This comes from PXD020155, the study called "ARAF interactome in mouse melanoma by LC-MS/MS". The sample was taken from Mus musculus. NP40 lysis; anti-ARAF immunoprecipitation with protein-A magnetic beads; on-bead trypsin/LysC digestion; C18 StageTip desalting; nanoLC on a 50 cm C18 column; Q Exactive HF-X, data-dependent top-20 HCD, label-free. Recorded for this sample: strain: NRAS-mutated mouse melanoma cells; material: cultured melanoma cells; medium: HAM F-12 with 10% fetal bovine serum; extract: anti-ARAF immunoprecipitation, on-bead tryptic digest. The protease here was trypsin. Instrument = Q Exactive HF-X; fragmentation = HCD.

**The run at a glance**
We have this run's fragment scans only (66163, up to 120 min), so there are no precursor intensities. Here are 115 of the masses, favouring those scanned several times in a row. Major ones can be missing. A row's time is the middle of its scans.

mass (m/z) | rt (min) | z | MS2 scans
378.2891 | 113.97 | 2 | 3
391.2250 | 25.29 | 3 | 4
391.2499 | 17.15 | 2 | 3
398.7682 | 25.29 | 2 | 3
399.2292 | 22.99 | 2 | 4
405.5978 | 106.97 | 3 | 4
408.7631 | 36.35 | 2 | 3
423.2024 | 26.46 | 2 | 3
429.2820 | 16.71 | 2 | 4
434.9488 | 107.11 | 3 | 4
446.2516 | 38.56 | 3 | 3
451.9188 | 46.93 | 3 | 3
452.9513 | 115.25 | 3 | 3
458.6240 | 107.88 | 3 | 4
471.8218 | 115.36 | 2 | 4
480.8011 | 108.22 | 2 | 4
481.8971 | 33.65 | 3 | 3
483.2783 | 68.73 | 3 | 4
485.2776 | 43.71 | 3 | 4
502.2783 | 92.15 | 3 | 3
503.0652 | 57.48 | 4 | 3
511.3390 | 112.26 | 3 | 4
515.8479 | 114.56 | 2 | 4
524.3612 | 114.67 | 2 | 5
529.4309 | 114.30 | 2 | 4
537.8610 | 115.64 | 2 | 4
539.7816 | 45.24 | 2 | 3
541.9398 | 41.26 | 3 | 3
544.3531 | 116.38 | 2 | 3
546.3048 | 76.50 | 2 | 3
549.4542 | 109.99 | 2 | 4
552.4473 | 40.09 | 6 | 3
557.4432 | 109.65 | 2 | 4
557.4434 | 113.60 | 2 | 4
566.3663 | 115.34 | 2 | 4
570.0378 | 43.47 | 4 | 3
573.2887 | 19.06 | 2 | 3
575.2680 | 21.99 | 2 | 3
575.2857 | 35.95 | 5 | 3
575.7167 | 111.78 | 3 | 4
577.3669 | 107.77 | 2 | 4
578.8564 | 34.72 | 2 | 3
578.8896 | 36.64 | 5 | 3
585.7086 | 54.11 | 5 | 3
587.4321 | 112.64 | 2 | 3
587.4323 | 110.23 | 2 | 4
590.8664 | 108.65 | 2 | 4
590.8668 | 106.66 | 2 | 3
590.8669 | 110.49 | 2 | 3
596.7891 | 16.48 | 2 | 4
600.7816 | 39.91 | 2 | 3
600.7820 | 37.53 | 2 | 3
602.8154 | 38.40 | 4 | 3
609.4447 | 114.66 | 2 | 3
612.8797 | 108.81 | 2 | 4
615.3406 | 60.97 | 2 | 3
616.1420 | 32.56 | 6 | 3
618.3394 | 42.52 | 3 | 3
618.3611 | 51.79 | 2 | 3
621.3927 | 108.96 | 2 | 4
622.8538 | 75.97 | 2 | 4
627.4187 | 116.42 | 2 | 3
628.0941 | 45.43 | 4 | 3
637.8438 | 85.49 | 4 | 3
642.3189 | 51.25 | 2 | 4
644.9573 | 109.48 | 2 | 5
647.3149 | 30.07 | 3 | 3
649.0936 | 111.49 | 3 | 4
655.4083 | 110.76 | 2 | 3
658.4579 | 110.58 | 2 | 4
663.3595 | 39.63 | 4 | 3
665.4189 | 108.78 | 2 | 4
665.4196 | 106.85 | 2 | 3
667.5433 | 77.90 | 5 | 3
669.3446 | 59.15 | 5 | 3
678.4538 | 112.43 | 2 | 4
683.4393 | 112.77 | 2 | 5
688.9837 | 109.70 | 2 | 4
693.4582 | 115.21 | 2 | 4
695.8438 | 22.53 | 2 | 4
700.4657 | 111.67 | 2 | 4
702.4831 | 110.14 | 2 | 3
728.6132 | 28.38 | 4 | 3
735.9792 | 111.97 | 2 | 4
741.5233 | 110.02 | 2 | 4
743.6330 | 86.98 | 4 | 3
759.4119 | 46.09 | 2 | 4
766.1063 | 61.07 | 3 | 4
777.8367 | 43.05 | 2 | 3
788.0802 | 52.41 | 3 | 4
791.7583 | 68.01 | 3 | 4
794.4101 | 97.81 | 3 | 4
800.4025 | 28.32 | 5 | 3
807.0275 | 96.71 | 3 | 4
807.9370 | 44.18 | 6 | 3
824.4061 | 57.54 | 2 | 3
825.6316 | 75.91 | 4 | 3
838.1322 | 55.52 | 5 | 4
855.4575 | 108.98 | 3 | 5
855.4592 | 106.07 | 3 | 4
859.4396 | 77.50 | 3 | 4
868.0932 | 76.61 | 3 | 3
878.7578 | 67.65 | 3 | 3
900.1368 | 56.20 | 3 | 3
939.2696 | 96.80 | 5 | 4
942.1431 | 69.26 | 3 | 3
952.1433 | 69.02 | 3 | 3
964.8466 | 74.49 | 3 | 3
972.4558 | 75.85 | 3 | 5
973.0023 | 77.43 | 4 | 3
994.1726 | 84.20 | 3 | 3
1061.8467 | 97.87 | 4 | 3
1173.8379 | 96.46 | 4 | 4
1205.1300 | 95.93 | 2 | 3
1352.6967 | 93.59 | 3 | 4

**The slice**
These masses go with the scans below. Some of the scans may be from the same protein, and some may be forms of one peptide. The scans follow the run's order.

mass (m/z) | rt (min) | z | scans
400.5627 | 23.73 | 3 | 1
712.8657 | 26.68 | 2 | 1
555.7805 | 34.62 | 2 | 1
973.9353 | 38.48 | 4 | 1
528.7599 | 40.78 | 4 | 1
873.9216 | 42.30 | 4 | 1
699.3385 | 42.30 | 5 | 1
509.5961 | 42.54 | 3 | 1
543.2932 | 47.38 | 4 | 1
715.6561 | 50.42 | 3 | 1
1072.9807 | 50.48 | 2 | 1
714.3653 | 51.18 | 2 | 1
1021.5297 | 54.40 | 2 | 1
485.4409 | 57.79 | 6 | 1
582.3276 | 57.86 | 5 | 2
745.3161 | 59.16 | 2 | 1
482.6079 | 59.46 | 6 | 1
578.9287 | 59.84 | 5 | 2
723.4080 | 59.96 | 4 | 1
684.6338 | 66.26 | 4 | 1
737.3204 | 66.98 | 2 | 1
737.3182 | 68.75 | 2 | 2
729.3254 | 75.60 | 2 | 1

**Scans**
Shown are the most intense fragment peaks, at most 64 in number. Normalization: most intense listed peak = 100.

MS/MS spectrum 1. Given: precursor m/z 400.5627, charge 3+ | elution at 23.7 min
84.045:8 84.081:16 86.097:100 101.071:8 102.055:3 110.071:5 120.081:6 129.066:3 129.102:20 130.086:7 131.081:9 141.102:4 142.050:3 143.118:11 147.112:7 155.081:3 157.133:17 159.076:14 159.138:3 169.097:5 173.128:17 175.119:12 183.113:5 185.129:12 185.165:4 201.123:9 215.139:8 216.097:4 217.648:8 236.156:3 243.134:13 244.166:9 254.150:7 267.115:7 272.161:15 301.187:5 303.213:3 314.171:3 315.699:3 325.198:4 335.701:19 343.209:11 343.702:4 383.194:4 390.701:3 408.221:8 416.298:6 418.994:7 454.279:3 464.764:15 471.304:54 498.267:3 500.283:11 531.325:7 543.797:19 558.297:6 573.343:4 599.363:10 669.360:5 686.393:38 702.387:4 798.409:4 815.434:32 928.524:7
Peak assignments: 84.045 (immonium E-H2O) | 84.081 (immonium K-NH3) | 86.097 (immonium L/I) | 101.071 (immonium Q) | 102.055 (immonium E) | 129.102 (y1-H2O) | 130.086 (y1-NH3) | 131.081 (internal SA-CO) | 141.102 (internal PA-CO) | 147.112 (y1) | 157.133 (internal AL-CO) | 159.076 (internal SA) | 169.097 (internal PA) | 173.128 (a2) | 183.113 (b2-H2O) | 185.129 (internal AL) | 201.123 (b2) | 215.139 (internal LE-CO) | 216.097 (internal SQ) | 236.156 (y4 2+) | 243.134 (internal LE) | 244.166 (a3) | 254.150 (b3-H2O) | 272.161 (b3) | 303.213 (y2) | 314.171 (internal ALE) | 325.198 (internal PAR) | 343.702 (y6 2+) | 408.221 (y7 2+) | 454.279 (y4-NH3) | 464.764 (y8 2+) | 471.304 (y4) | 500.283 (y9 2+) | 543.797 (y10 2+) | 599.363 (y5) | 669.360 (y6-NH3) | 686.393 (y6) | 798.409 (y7-NH3) | 815.434 (y7) | 928.524 (y8)
Peptide: ISALESQPARK
ID confidence: almost certain, 99%
Alternative assignments: none

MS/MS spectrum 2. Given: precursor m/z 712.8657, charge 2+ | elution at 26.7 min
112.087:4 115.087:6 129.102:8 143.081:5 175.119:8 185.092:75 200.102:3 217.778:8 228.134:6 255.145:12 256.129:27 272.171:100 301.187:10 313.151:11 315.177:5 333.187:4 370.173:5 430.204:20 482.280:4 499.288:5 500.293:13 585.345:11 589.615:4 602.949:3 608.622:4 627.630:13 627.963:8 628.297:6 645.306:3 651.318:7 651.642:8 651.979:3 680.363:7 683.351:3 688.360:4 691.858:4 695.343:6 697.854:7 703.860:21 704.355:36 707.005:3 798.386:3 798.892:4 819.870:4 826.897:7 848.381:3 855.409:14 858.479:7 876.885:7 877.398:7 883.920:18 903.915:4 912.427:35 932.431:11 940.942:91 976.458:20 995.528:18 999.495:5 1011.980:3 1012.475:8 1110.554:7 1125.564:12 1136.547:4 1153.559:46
Peak assignments: 112.087 (immonium R-NH3) | 175.119 (y1) | 255.145 (y2-NH3) | 272.171 (y2) | 315.177 (b3) | 430.204 (b4) | 688.360 (y6) | 703.860 (precursor-H2O 2+) | 704.355 (precursor-NH3 2+) | 995.528 (y9) | 1110.554 (y10) | 1125.564 (a11) | 1153.559 (b11)
Peptide: SARDHGISLSEPR
ID confidence: almost certain, 99%
Alternative assignments: none

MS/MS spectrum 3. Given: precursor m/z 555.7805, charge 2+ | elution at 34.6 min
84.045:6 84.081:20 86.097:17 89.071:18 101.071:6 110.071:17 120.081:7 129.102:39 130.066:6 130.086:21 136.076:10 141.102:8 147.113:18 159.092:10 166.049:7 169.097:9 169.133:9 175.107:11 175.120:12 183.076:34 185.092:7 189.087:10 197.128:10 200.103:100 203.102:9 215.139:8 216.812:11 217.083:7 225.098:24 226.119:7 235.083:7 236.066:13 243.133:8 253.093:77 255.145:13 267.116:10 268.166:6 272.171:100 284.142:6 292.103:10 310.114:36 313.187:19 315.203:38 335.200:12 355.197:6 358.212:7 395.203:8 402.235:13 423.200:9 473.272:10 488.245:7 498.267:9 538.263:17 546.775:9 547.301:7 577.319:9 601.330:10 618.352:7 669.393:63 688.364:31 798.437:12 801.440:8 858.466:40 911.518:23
Against scan 2, this peptide measures about 314.17 Da lighter. The peaks in common include that scan's y1, y2 and y6.
Peak assignments: 84.045 (immonium E-H2O) | 86.097 (immonium L/I) | 110.071 (immonium H) | 175.120 (y1) | 225.098 (a2) | 235.083 (b2-H2O) | 253.093 (b2) | 255.145 (y2-NH3) | 272.171 (y2) | 292.103 (b3-H2O) | 310.114 (b3) | 395.203 (a4) | 423.200 (b4) | 488.245 (y4) | 498.267 (y9 2+) | 546.775 (precursor-H2O 2+) | 601.330 (y5) | 688.364 (y6) | 801.440 (y7) | 858.466 (y8)
Peptide: DHGISLSEPR
ID confidence: almost certain, 99%
Alternative assignments: none
Likely interfering peptide: AQLEPVASPAK (2+, m/z 555.81): 147.113 (y1) | 200.103 (b2) | 313.187 (b3) | 315.203 (y3) | 402.235 (y4) | 473.272 (y5) | 669.393 (y7) | 798.437 (y8) | 911.518 (y9)

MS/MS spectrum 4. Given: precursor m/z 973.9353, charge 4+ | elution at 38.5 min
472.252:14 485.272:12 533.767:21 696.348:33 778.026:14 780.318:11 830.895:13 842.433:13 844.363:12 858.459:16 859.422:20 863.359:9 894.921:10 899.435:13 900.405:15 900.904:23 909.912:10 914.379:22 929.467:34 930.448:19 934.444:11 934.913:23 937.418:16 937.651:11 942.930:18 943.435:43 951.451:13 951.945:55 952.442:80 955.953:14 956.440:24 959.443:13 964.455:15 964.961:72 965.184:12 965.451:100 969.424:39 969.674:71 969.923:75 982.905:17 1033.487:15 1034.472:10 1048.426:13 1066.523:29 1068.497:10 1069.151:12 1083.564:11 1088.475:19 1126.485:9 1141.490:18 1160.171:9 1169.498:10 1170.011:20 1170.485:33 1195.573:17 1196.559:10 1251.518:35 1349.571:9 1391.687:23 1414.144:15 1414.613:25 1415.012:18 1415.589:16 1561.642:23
Peak assignments: 472.252 (y4) | 533.767 (y9 2+) | 696.348 (y12 2+) | 778.026 (y20 3+) | 780.318 (b22 3+) | 842.433 (y7) | 899.435 (y16 2+) | 914.379 (b17 2+) | 929.467 (y8) | 955.953 (y17-H2O 2+) | 956.440 (y17-NH3 2+) | 964.961 (y17 2+) | 969.424 (precursor-H2O 4+) | 969.674 (precursor-NH3 4+) | 969.923 (precursor-NH3 4+ isotope) | 982.905 (b18 2+) | 1033.487 (y18 2+) | 1048.426 (b19 2+) | 1066.523 (y9) | 1068.497 (y28 3+) | 1195.573 (y10) | 1251.518 (b23 2+) | 1349.571 (b25 2+) | 1391.687 (y12) | 1561.642 (b15)
Peptide: SAEETGDARPETAMDHEHMTAAYPVEHSQLETHSK
ID confidence: highly likely, 90%
Alternative assignments: none

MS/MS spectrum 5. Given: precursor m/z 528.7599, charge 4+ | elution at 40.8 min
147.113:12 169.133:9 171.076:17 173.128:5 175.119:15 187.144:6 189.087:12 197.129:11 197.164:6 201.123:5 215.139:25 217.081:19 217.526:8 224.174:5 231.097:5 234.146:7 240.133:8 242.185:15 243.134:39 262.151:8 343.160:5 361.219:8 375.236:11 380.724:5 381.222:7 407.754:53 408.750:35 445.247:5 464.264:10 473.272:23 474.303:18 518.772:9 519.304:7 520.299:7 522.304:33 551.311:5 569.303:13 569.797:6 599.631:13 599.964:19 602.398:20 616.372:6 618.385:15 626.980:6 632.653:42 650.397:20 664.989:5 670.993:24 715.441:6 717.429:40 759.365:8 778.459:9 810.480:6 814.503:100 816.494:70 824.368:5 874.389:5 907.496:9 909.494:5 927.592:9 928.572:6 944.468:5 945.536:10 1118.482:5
Peak assignments: 175.119 (y1) | 189.087 (a2) | 217.081 (b2) | 262.151 (y2) | 375.236 (y3) | 380.724 (y6-H2O 2+) | 381.222 (y6-NH3 2+) | 445.247 (y7-H2O 2+) | 518.772 (y8 2+) | 522.304 (y4) | 569.303 (y9 2+) | 599.631 (y15 3+) | 599.964 (y15 3+ isotope) | 632.653 (y16 3+) | 650.397 (y5) | 670.993 (y17 3+) | 778.459 (y6) | 907.496 (y7)
Peptide: TDVARDSTETEEQKFLSR
ID confidence: almost certain, 99%
Alternative assignments: none

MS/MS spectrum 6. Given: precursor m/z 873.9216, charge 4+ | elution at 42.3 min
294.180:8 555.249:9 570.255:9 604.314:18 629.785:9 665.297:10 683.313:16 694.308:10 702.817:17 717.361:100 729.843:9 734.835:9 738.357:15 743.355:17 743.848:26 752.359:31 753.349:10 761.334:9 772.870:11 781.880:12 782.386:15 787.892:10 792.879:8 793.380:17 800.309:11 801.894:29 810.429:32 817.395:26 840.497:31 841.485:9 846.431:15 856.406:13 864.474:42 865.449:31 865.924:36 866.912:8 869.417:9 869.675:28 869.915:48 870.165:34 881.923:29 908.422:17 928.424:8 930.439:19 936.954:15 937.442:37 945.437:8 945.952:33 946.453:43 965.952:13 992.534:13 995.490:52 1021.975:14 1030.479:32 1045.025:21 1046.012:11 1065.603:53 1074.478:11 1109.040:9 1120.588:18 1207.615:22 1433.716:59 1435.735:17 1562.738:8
Peak assignments: 294.180 (y2) | 570.255 (internal PESGAQ) | 604.314 (y11 2+) | 629.785 (b11-H2O 2+) | 694.308 (b12-NH3 2+) | 702.817 (b12 2+) | 717.361 (y13 2+) | 743.355 (b13-H2O 2+) | 743.848 (b13-NH3 2+) | 752.359 (b13 2+) | 772.870 (y14-H2O 2+) | 781.880 (y14 2+) | 782.386 (y14 2+ isotope) | 792.879 (b14-H2O 2+) | 793.380 (b14-NH3 2+) | 800.309 (b7-NH3) | 801.894 (b14 2+) | 817.395 (y15 2+) | 864.474 (y7) | 865.924 (b15 2+) | 869.417 (precursor-H2O 4+) | 869.675 (precursor-NH3 4+) | 881.923 (y16 2+) | 928.424 (b8-NH3) | 930.439 (b16 2+) | 936.954 (y17-H2O 2+) | 937.442 (y17-NH3 2+) | 945.437 (b8) | 945.952 (y17 2+) | 946.453 (y17 2+ isotope) | 965.952 (b17 2+) | 992.534 (y8) | 995.490 (y18 2+) | 1021.975 (b18-NH3 2+) | 1030.479 (b18 2+) | 1045.025 (y19 2+) | 1074.478 (b9) | 1109.040 (y20 2+) | 1120.588 (y10) | 1207.615 (y11) | 1433.716 (y13) | 1562.738 (y14)
Peptide: QDSNRSEKETTQVVQEAEPESGAQPRPGYFK
ID confidence: almost certain, 99%
Alternative assignments: none

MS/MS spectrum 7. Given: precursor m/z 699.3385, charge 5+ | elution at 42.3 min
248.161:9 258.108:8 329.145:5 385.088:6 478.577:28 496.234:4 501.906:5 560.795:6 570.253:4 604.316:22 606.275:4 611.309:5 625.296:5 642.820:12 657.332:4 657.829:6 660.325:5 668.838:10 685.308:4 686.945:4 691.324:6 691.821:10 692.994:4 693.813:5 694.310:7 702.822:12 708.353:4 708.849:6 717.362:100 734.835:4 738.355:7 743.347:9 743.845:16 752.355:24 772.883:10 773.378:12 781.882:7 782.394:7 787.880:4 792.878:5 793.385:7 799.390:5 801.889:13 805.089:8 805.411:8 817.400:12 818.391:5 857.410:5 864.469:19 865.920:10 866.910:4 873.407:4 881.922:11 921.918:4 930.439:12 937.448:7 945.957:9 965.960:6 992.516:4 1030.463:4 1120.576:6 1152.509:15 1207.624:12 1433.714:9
Same neutral mass as scan 6, at another charge and at about the same time. Shared peaks include that scan's y11, y11 2+, y13, y13 2+, y14 2+, y15 2+, y16 2+ and y17 2+.
Peak assignments: 258.108 (internal QE) | 329.145 (internal QEA) | 478.577 (y13 3+) | 501.906 (b13 3+) | 560.795 (y10 2+) | 570.253 (internal PESGAQ) | 604.316 (y11 2+) | 611.309 (y5) | 660.325 (y12-NH3 2+) | 668.838 (y12 2+) | 693.813 (b12-H2O 2+) | 694.310 (b12-NH3 2+) | 702.822 (b12 2+) | 708.353 (y13-H2O 2+) | 708.849 (y13-NH3 2+) | 717.362 (y13 2+) | 743.347 (b13-H2O 2+) | 743.845 (b13-NH3 2+) | 752.355 (b13 2+) | 772.883 (y14-H2O 2+) | 773.378 (y21 3+) | 781.882 (y14 2+) | 792.878 (b14-H2O 2+) | 793.385 (b14-NH3 2+) | 801.889 (b14 2+) | 817.400 (y15 2+) | 857.410 (b15-NH3 2+) | 864.469 (y7) | 865.920 (b15 2+) | 873.407 (y16-NH3 2+) | 881.922 (y16 2+) | 921.918 (b16-NH3 2+) | 930.439 (b16 2+) | 937.448 (y17-NH3 2+) | 945.957 (y17 2+) | 965.960 (b17 2+) | 992.516 (y8) | 1030.463 (b18 2+) | 1120.576 (y10) | 1207.624 (y11) | 1433.714 (y13)
Peptide: QDSNRSEKETTQVVQEAEPESGAQPRPGYFK
ID confidence: highly likely, 90%
Alternative assignments: none

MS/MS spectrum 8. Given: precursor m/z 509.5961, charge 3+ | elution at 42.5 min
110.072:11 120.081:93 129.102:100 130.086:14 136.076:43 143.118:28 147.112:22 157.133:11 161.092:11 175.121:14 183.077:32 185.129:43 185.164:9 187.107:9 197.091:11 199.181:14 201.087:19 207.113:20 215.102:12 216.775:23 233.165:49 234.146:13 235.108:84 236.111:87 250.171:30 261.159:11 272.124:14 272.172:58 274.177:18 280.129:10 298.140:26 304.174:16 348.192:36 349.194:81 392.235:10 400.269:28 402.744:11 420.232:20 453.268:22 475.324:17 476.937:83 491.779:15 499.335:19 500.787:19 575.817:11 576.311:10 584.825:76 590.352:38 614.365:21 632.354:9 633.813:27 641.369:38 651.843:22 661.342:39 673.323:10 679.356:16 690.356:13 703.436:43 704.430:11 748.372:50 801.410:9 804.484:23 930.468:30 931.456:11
Peak assignments: 120.081 (immonium F) | 175.121 (y1) | 233.165 (a2) | 250.171 (y4 2+) | 261.159 (b2) | 272.172 (y2) | 348.192 (b3) | 400.269 (y3) | 420.232 (y7-NH3 2+) | 476.937 (precursor-H3PO4 3+) | 499.335 (y4) | 584.825 (y10-H3PO4 2+) | 614.365 (y5) | 633.813 (y10 2+) | 641.369 (y11-H3PO4 2+) | 690.356 (y11 2+) | 930.468 (b8-H3PO4)
Peptide: FLSRS[+79.9663]LEDVKPR
ID confidence: about even, 55%
Alternative assignments: FLS[+79.9663]RSLEDVKPR [about even, 40%]
Too few site-determining ions to place the modification firmly.

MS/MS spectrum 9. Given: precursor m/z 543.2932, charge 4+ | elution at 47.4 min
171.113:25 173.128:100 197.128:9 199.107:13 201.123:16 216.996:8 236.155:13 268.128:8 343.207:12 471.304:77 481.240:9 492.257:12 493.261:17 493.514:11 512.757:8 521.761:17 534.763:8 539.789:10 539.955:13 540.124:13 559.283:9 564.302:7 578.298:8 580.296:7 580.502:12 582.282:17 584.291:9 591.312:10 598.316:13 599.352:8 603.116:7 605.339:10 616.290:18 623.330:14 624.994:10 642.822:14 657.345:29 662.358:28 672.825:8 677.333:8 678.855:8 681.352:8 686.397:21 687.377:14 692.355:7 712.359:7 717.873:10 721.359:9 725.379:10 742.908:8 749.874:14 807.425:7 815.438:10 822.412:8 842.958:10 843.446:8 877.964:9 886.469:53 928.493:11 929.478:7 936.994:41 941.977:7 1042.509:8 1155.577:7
Relative to scan 1, this peptide measures about 970.48 Da heavier. Shared peaks include that scan's y4, y4 2+, y5, y6 and y7.
Peak assignments: 171.113 (internal PT-CO) | 173.128 (a2) | 199.107 (internal PT) | 201.123 (b2) | 236.155 (y4 2+) | 471.304 (y4) | 493.261 (y18 4+) | 493.514 (y18 4+ isotope) | 591.312 (y16 3+) | 599.352 (y5) | 624.994 (y17 3+) | 657.345 (y18 3+) | 686.397 (y6) | 742.908 (y13 2+) | 807.425 (y14 2+) | 815.438 (y7) | 842.958 (y15 2+) | 877.964 (y16-NH3 2+) | 886.469 (y16 2+) | 928.493 (y17-NH3 2+) | 936.994 (y17 2+)
Peptide: SLPTSAEERISALESQPARK
ID confidence: almost certain, 99%
Alternative assignments: none

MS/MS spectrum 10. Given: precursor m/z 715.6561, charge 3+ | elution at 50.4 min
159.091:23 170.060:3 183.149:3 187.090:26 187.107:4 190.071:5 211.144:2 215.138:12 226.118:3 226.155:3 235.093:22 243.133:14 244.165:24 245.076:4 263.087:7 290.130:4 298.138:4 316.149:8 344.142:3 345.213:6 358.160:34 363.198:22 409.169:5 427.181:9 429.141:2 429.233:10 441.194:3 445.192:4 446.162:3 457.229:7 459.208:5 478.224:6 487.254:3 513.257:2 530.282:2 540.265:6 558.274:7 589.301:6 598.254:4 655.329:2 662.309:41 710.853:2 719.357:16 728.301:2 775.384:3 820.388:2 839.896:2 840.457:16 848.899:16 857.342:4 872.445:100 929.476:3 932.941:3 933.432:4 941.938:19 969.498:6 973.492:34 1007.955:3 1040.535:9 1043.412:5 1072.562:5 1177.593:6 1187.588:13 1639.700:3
Peak assignments: 159.091 (immonium W) | 226.118 (internal PQ) | 226.155 (y2-H2O) | 235.093 (a2) | 244.165 (y2) | 245.076 (b2-H2O) | 263.087 (b2) | 298.138 (internal AEP) | 345.213 (y3) | 363.198 (y7-H2O 2+) | 589.301 (y11 2+) | 719.357 (y13 2+) | 820.388 (y15 2+) | 839.896 (y16-H2O 2+) | 840.457 (y8) | 848.899 (y16 2+) | 932.941 (y17-H2O 2+) | 933.432 (y17-NH3 2+) | 941.938 (y17 2+) | 969.498 (y9) | 1040.535 (y10) | 1177.593 (y11)
Peptide: MMWGSDPYHAEPQQAATPK
ID confidence: almost certain, 99%
Alternative assignments: none
Likely interfering peptide: IEDVTPIPSDSTR (2+, m/z 715.36): 243.133 (b2) | 358.160 (b3) | 457.229 (b4) | 478.224 (y4) | 558.274 (b5) | 655.329 (b6) | 662.309 (y6) | 872.445 (y8) | 973.492 (y9) | 1072.562 (y10) | 1187.588 (y11)

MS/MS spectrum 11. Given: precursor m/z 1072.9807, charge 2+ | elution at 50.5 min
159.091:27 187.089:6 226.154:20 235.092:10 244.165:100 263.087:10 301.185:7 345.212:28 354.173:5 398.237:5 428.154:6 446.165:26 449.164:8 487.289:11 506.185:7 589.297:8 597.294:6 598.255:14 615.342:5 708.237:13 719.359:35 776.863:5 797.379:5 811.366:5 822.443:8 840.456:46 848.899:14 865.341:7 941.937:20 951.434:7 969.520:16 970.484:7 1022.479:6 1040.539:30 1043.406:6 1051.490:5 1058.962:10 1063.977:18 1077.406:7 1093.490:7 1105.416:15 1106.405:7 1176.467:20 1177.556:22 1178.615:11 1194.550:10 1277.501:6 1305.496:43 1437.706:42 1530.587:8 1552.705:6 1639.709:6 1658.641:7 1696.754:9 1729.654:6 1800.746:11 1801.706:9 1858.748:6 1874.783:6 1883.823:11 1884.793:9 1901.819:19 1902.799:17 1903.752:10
Same neutral mass as scan 10, at another charge and at about the same time. Shared peaks include scan 10's y2, y3, y8, y10, y11 2+, y13 2+, y16 2+ and y17 2+.
Peak assignments: 159.091 (immonium W) | 226.154 (y2-H2O) | 235.092 (a2) | 244.165 (y2) | 263.087 (b2) | 345.212 (y3) | 354.173 (internal PQQ) | 398.237 (y4-H2O) | 446.165 (internal WGSD) | 449.164 (b3) | 487.289 (y5) | 506.185 (b4) | 589.297 (y11 2+) | 597.294 (internal PQQAAT) | 598.255 (internal PYHAE) | 615.342 (y6) | 708.237 (b6) | 719.359 (y13 2+) | 776.863 (y14 2+) | 822.443 (y8-H2O) | 840.456 (y8) | 848.899 (y16 2+) | 865.341 (b15 2+) | 941.937 (y17 2+) | 1040.539 (y10) | 1063.977 (precursor-H2O 2+) | 1105.416 (b9) | 1176.467 (b10) | 1277.501 (a11) | 1305.496 (b11) | 1437.706 (y13) | 1530.587 (b13) | 1658.641 (b14) | 1800.746 (b16) | 1884.793 (b17-NH3) | 1901.819 (b17)
Peptide: MMWGSDPYHAEPQQAATPK
ID confidence: almost certain, 99%
Alternative assignments: none

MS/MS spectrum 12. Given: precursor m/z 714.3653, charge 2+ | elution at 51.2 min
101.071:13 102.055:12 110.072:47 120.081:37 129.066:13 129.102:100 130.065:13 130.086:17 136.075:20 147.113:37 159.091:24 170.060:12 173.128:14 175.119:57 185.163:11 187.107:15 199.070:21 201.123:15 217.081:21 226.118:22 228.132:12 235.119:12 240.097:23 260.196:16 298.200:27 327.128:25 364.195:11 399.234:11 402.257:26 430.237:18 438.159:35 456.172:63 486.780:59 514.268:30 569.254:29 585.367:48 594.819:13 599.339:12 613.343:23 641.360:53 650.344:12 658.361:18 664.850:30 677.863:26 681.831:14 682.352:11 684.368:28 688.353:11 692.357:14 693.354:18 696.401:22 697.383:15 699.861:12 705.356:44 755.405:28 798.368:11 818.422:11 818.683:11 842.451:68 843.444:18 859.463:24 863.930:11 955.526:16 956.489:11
Peak assignments: 101.071 (immonium Q) | 102.055 (immonium E) | 173.128 (internal IS-CO) | 175.119 (y1) | 199.070 (internal SE-H2O) | 201.123 (internal IS) | 217.081 (internal SE) | 240.097 (b2) | 327.128 (b3) | 402.257 (y3) | 430.237 (y8 2+) | 438.159 (b4-H2O) | 456.172 (b4) | 486.780 (y9 2+) | 514.268 (y4-NH3) | 569.254 (b5) | 594.819 (y11 2+) | 613.343 (y5-NH3) | 705.356 (precursor-H2O 2+) | 755.405 (y7-NH3) | 798.368 (b8) | 842.451 (y8-NH3) | 859.463 (y8) | 955.526 (y9-NH3)
Peptide: [-17.0265]-QQSEISAAVERAR
ID confidence: almost certain, 99%
Alternative assignments: none

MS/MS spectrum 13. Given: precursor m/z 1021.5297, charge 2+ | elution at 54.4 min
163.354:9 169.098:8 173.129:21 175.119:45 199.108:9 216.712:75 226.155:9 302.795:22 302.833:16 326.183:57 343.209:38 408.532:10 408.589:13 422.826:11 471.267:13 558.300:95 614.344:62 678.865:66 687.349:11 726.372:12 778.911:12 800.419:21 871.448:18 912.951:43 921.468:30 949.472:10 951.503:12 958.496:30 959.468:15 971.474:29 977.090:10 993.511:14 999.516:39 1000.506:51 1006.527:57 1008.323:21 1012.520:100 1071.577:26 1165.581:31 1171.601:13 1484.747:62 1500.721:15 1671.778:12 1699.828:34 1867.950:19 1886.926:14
Against scan 9, this peptide measures about 128.10 Da lighter. Moved by the same mass, divided by the ion's charge: that scan's y4 to 343.209 (y3 here), y6 to 558.300 (y5 here), y7 to 687.349 (y6 here), y13 2+ to 678.865 (y12 2+ here), y15 2+ to 778.911 (y14 2+ here).
Peak assignments: 169.098 (internal PA) | 173.129 (a2) | 175.119 (y1) | 199.108 (internal PT) | 326.183 (y3-NH3) | 343.209 (y3) | 471.267 (y4) | 558.300 (y5) | 614.344 (y11 2+) | 678.865 (y12 2+) | 687.349 (y6) | 778.911 (y14 2+) | 800.419 (y7) | 871.448 (y8) | 912.951 (y17-NH3 2+) | 921.468 (y17 2+) | 958.496 (y9) | 971.474 (b9) | 1012.520 (precursor-H2O 2+) | 1071.577 (y10) | 1171.601 (b11) | 1484.747 (b14) | 1699.828 (b16) | 1867.950 (b18)
Peptide: SLPTSAEERISALESQPAR
ID confidence: almost certain, 99%
Alternative assignments: none

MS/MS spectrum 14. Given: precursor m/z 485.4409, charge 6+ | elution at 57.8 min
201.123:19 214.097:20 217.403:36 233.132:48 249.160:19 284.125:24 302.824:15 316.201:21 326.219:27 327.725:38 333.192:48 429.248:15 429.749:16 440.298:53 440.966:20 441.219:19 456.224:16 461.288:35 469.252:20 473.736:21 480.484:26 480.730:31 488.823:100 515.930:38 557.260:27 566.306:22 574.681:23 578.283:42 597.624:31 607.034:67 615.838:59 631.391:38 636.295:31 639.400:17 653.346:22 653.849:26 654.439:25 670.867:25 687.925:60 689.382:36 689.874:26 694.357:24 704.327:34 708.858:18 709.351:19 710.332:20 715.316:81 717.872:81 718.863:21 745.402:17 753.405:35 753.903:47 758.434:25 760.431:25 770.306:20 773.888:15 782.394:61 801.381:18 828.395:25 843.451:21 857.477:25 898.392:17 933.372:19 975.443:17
Peak assignments: 326.219 (y8 3+) | 327.725 (y5 2+) | 440.298 (y7 2+) | 488.823 (y8 2+) | 574.681 (y15 3+) | 607.034 (y16 3+) | 639.400 (y11 2+) | 654.439 (y5) | 687.925 (y12 2+) | 975.443 (b9)
Peptide: MISGRPAM[+15.9949]DIPPIHPGMIPPKPLIRR as its M+1 isotope
ID confidence: about even, 50%
Alternative assignments: M[+15.9949]ISGRPAMDIPPIHPGMIPPKPLIRR as its M+1 isotope [less likely, 35%]
Too few site-determining ions to place the modification firmly.

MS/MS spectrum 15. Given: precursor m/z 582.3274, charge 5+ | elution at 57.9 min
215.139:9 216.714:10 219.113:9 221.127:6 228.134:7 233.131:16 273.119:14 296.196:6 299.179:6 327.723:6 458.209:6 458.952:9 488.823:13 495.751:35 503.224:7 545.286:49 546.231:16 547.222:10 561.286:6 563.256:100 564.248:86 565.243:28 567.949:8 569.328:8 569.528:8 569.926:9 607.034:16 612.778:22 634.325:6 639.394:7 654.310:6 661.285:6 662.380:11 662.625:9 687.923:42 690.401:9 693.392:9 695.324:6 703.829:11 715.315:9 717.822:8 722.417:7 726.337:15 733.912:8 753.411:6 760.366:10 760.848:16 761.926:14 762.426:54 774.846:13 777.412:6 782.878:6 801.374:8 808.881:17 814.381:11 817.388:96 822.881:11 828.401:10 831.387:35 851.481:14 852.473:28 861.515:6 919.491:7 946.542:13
Peak assignments: 327.723 (y5 2+) | 458.952 (y12 3+) | 488.823 (y8 2+) | 545.286 (b5) | 569.328 (precursor-CH4SO 5+) | 569.528 (precursor-CH4SO 5+ isotope) | 607.034 (y16 3+) | 639.394 (y11 2+) | 687.923 (y12 2+) | 861.515 (y15 2+)
Peptide: MISGRPAM[+15.9949]DIPPIHPGMIPPKPLIRR as its M+1 isotope
ID confidence: about even, 60%
Alternative assignments: M[+15.9949]ISGRPAMDIPPIHPGMIPPKPLIRR as its M+1 isotope [less likely, 20%]
Too few site-determining ions to place the modification firmly.

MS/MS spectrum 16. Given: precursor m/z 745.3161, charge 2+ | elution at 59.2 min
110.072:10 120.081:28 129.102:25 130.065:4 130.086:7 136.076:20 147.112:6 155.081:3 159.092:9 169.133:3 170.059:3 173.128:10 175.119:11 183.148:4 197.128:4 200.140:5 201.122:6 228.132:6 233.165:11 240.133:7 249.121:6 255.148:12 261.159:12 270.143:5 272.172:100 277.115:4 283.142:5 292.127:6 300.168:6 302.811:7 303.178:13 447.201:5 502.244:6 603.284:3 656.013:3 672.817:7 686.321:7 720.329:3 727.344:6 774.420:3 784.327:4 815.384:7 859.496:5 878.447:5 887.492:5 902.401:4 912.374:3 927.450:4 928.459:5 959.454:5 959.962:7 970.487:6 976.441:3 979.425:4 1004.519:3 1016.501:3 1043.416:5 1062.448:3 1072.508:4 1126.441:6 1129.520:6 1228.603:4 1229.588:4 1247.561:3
Peak assignments: 136.076 (immonium Y) | 159.092 (immonium W) | 175.119 (y1) | 255.148 (y2-NH3) | 272.172 (y2) | 300.168 (b2) | 447.201 (b3) | 720.329 (y6-CH4SO) | 784.327 (y6) | 912.374 (y7) | 979.425 (y8-CH4SO) | 1043.416 (y8)
Peptide: WLM[+15.9949]MQSYM[+15.9949]DPR
ID confidence: almost certain, 98%
Alternative assignments: none
Likely interfering peptide: IFVGGLSPDTPEEK (2+, m/z 744.88): 147.112 (y1) | 261.159 (b2) | 502.244 (y4) | 902.401 (y8) | 1072.508 (y10) | 1228.603 (y12)

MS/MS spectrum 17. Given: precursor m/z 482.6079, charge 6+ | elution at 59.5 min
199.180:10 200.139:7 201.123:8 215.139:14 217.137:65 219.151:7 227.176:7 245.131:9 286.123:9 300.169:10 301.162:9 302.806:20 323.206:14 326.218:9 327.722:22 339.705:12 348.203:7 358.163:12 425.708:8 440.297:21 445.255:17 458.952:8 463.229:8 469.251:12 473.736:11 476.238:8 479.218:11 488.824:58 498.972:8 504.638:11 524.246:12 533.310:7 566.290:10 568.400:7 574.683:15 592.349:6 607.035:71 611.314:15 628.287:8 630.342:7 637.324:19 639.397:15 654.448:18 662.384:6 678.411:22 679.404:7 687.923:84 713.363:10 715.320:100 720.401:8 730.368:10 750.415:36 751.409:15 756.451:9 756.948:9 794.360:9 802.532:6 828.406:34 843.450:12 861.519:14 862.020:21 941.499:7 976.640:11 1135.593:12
Peak assignments: 199.180 (internal LI-CO) | 201.123 (internal IS) | 217.137 (a2) | 227.176 (internal LI) | 245.131 (b2) | 286.123 (internal PGM) | 301.162 (internal SGR) | 323.206 (internal PPK) | 326.218 (y8 3+) | 327.722 (y5 2+) | 348.203 (internal PIH) | 440.297 (y7 2+) | 445.255 (internal PPIH) | 458.952 (y12 3+) | 488.824 (y8 2+) | 504.638 (y13 3+) | 574.683 (y15 3+) | 607.035 (y16 3+) | 639.397 (y11 2+) | 679.404 (y12-NH3 2+) | 687.923 (y12 2+) | 756.451 (y13 2+) | 756.948 (y13 2+ isotope) | 861.519 (y15 2+) | 862.020 (y15 2+ isotope) | 976.640 (y8)
Peptide: MISGRPAMDIPPIHPGMIPPKPLIRR
ID confidence: highly likely, 90%
Alternative assignments: none

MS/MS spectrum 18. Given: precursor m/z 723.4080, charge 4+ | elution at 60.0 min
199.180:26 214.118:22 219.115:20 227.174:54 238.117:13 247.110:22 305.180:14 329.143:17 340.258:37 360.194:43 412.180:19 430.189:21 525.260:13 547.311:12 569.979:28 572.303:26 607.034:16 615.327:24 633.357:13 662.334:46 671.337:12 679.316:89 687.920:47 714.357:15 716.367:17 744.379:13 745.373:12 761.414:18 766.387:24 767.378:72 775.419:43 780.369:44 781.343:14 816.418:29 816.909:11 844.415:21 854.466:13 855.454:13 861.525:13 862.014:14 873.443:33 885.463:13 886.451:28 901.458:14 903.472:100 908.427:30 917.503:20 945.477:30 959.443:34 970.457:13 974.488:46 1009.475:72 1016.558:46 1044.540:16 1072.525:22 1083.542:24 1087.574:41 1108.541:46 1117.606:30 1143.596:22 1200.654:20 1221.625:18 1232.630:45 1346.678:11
Same neutral mass as scan 17, in a different charge state and at about the same time. Shared peaks include scan 17's y12 2+, y15 2+ and y16 3+.
Peak assignments: 607.034 (y16 3+) | 671.337 (b19 3+) | 687.920 (y12 2+) | 816.418 (a8) | 844.415 (b8) | 861.525 (y15 2+) | 901.458 (b17 2+) | 959.443 (b9) | 1072.525 (b10)
Peptide: MISGRPAMDIPPIHPGMIPPKPLIRR
ID confidence: highly likely, 90%
Alternative assignments: none
Likely interfering peptide: VNDTIQIDLETGK (2+, m/z 723.38): 214.118 (b2) | 305.180 (y3) | 329.143 (b3) | 430.189 (b4) | 547.311 (y5) | 662.334 (y6) | 775.419 (y7) | 903.472 (y8) | 1016.558 (y9) | 1117.606 (y10) | 1232.630 (y11) | 1346.678 (y12)

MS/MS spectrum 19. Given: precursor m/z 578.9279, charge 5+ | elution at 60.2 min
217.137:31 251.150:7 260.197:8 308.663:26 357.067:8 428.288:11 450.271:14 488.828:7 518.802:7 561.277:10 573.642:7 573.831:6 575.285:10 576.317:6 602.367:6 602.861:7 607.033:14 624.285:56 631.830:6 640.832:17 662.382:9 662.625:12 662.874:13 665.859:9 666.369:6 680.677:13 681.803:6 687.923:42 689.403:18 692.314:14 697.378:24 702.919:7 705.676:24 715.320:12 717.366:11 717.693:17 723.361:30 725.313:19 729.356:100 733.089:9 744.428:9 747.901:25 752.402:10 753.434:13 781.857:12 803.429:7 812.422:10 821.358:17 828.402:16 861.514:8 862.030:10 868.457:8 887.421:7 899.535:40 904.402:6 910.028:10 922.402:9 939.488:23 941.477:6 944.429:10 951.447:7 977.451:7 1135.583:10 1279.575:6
Same neutral mass as scan 18, in a different charge state and at about the same time. Shared peaks include scan 18's y12 2+, y15 2+ and y16 3+.
Peak assignments: 217.137 (a2) | 488.828 (y8 2+) | 602.367 (y10-NH3 2+) | 607.033 (y16 3+) | 687.923 (y12 2+) | 861.514 (y15 2+)
Peptide: MISGRPAMDIPPIHPGMIPPKPLIRR
ID confidence: about even, 60%
Alternative assignments: none
Likely interfering peptide: FQREMETLEDHPIFNPAIK (4+, m/z 579.54): 260.197 (y2) | 428.288 (y4) | 561.277 (b4) | 689.403 (y6) | 692.314 (b5) | 821.358 (b6) | 899.535 (y8) | 922.402 (b7)

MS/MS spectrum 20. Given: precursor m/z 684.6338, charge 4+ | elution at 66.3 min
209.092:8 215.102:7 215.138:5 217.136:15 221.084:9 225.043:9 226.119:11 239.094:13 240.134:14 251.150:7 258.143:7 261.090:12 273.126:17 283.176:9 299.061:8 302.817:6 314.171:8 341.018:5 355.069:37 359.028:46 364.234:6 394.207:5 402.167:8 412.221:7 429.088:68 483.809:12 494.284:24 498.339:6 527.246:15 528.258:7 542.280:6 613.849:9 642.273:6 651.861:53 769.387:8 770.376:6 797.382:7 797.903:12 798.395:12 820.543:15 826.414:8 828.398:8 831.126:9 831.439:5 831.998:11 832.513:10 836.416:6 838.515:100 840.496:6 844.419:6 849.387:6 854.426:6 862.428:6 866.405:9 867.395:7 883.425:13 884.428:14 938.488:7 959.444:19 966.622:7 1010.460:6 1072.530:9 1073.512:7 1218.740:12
Peak assignments: 217.136 (a2) | 498.339 (y4) | 528.258 (b5-NH3) | 820.543 (y7) | 826.414 (b8-H2O) | 831.998 (y15 2+) | 844.419 (b8) | 959.444 (b9) | 1072.530 (b10) | 1218.740 (y11)
Peptide: MISGRPAMDIPPIHPGMIPPKPLIR as its M+1 isotope
ID confidence: highly likely, 90%
Alternative assignments: none

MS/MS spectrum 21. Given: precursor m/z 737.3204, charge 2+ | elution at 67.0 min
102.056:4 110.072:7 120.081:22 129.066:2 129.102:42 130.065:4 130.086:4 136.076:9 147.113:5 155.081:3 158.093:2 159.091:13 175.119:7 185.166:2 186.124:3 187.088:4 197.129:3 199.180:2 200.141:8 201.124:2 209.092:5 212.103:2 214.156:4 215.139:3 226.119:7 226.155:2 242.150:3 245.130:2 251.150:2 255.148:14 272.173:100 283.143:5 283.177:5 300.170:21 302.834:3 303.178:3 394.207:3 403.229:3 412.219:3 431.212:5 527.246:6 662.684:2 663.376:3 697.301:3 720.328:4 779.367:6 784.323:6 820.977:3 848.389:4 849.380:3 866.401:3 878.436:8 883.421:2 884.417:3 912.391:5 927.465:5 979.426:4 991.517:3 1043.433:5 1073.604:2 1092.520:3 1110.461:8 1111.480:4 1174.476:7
Relative to scan 16, this peptide measures about 15.99 Da lighter. The peaks in common include that scan's b2, y1, y2, y6, y7 and y8. Shifted by that mass: that scan's b3 to 431.212.
Peak assignments: 136.076 (immonium Y) | 158.093 (y1-NH3) | 159.091 (immonium W) | 175.119 (y1) | 255.148 (y2-NH3) | 272.173 (y2) | 300.170 (b2) | 431.212 (b3) | 697.301 (y5) | 720.328 (y6-CH4SO) | 784.323 (y6) | 848.389 (y7-CH4SO) | 912.391 (y7) | 1043.433 (y8) | 1174.476 (y9)
Peptide: WLMMQSYM[+15.9949]DPR
ID confidence: almost certain, 99%
Alternative assignments: none

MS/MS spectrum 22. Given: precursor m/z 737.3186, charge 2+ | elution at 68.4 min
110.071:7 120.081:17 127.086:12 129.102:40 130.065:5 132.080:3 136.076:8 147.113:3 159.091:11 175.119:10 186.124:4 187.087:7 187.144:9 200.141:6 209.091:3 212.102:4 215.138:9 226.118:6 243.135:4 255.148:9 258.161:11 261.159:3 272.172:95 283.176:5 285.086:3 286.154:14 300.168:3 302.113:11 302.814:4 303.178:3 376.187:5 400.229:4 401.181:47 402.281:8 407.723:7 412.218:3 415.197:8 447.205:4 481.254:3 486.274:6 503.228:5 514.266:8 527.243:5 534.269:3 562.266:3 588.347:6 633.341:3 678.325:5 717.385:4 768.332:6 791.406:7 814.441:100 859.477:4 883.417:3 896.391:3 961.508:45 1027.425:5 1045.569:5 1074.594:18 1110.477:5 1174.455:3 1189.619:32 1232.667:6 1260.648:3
Same precursor as scan 21. A modification may sit on another residue here, which would move the fragments between the two sites. Shared peaks include scan 21's b2, y1, y2 and y9.
Peak assignments: 136.076 (immonium Y) | 159.091 (immonium W) | 175.119 (y1) | 255.148 (y2-NH3) | 272.172 (y2) | 300.168 (b2) | 447.205 (b3) | 768.332 (y6) | 896.391 (y7) | 1027.425 (y8) | 1174.455 (y9)
Peptide: WLM[+15.9949]MQSYMDPR
ID confidence: almost certain, 99%
Alternative assignments: none
Likely interfering peptide: VWDLFPEADKVR (2+, m/z 737.89): 286.154 (b2) | 401.181 (b3) | 402.281 (y3) | 514.266 (b4) | 588.347 (y5) | 717.385 (y6) | 814.441 (y7) | 961.508 (y8) | 1074.594 (y9) | 1189.619 (y10)

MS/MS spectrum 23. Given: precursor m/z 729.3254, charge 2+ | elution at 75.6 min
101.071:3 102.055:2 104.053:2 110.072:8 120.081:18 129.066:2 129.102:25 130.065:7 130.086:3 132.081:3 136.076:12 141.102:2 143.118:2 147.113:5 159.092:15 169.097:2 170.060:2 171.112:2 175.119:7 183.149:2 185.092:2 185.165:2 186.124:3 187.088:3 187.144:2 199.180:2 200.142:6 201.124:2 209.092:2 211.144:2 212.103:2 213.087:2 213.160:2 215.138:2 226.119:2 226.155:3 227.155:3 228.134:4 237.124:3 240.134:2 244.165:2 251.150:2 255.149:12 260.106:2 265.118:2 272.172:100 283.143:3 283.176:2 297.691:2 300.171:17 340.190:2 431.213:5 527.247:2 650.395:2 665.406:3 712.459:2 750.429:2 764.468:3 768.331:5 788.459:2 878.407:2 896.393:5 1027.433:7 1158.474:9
Relative to scan 22, this peptide measures about 15.99 Da lighter. Shared peaks include scan 22's b2, y1, y2, y6, y7 and y8. Moved by the same mass: that scan's b3 to 431.213, y9 to 1158.474.
Peak assignments: 101.071 (immonium Q) | 104.053 (immonium M) | 136.076 (immonium Y) | 159.092 (immonium W) | 175.119 (y1) | 185.092 (internal DP-CO) | 213.087 (internal DP) | 260.106 (internal MQ) | 272.172 (y2) | 300.171 (b2) | 431.213 (b3) | 768.331 (y6) | 896.393 (y7) | 1027.433 (y8) | 1158.474 (y9)
Peptide: WLMMQSYMDPR
ID confidence: almost certain, 99%
Alternative assignments: none

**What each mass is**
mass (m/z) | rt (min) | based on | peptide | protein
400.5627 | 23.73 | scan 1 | ISALESQPARK | Prrc2c
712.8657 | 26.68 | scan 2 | SARDHGISLSEPR | Prrc2c
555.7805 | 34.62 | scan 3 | DHGISLSEPR | Prrc2c
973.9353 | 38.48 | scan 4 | SAEETGDARPETAMDHEHMTAAYPVEHSQLETHSK | Prrc2c
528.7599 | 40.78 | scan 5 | TDVARDSTETEEQKFLSR | Prrc2c
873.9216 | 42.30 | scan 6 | QDSNRSEKETTQVVQEAEPESGAQPRPGYFK | Prrc2c
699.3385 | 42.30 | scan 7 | QDSNRSEKETTQVVQEAEPESGAQPRPGYFK | Prrc2c
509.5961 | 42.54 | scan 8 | FLSRS[+79.9663]LEDVKPR (site uncertain) | Prrc2c
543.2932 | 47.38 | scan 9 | SLPTSAEERISALESQPARK | Prrc2c
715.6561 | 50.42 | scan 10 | MMWGSDPYHAEPQQAATPK | Prrc2c
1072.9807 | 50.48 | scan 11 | MMWGSDPYHAEPQQAATPK | Prrc2c
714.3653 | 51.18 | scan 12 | [-17.0265]-QQSEISAAVERAR | Prrc2c
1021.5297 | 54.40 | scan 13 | SLPTSAEERISALESQPAR | Prrc2c
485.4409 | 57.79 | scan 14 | MISGRPAM[+15.9949]DIPPIHPGMIPPKPLIRR as its M+1 isotope (site uncertain) | Prrc2c
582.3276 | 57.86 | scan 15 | MISGRPAM[+15.9949]DIPPIHPGMIPPKPLIRR as its M+1 isotope (uncertain) | Prrc2c, if the peptide is right
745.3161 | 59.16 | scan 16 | WLM[+15.9949]MQSYM[+15.9949]DPR | Prrc2c
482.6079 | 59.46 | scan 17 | MISGRPAMDIPPIHPGMIPPKPLIRR | Prrc2c
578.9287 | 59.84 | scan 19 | MISGRPAMDIPPIHPGMIPPKPLIRR (uncertain) | Prrc2c, if the peptide is right
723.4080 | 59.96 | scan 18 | MISGRPAMDIPPIHPGMIPPKPLIRR | Prrc2c
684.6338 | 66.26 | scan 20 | MISGRPAMDIPPIHPGMIPPKPLIR as its M+1 isotope | Prrc2c
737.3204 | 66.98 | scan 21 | WLMMQSYM[+15.9949]DPR | Prrc2c
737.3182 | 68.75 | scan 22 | WLM[+15.9949]MQSYMDPR | Prrc2c
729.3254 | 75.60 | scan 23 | WLMMQSYMDPR | Prrc2c

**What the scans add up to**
- Scans 1, 2, 3, 4, 5, 6, 7, 8, 9, 10, 11, 12, 13, 14, 16, 17, 18, 20, 21, 22 and 23: 14 peptides of Protein PRRC2C (Prrc2c, Q3TLH4). These scans cover residues 452-464, 608-638, 713-749, 768-860 and 878-897 of its 2846 residues. Scans 15 and 19 may belong here too.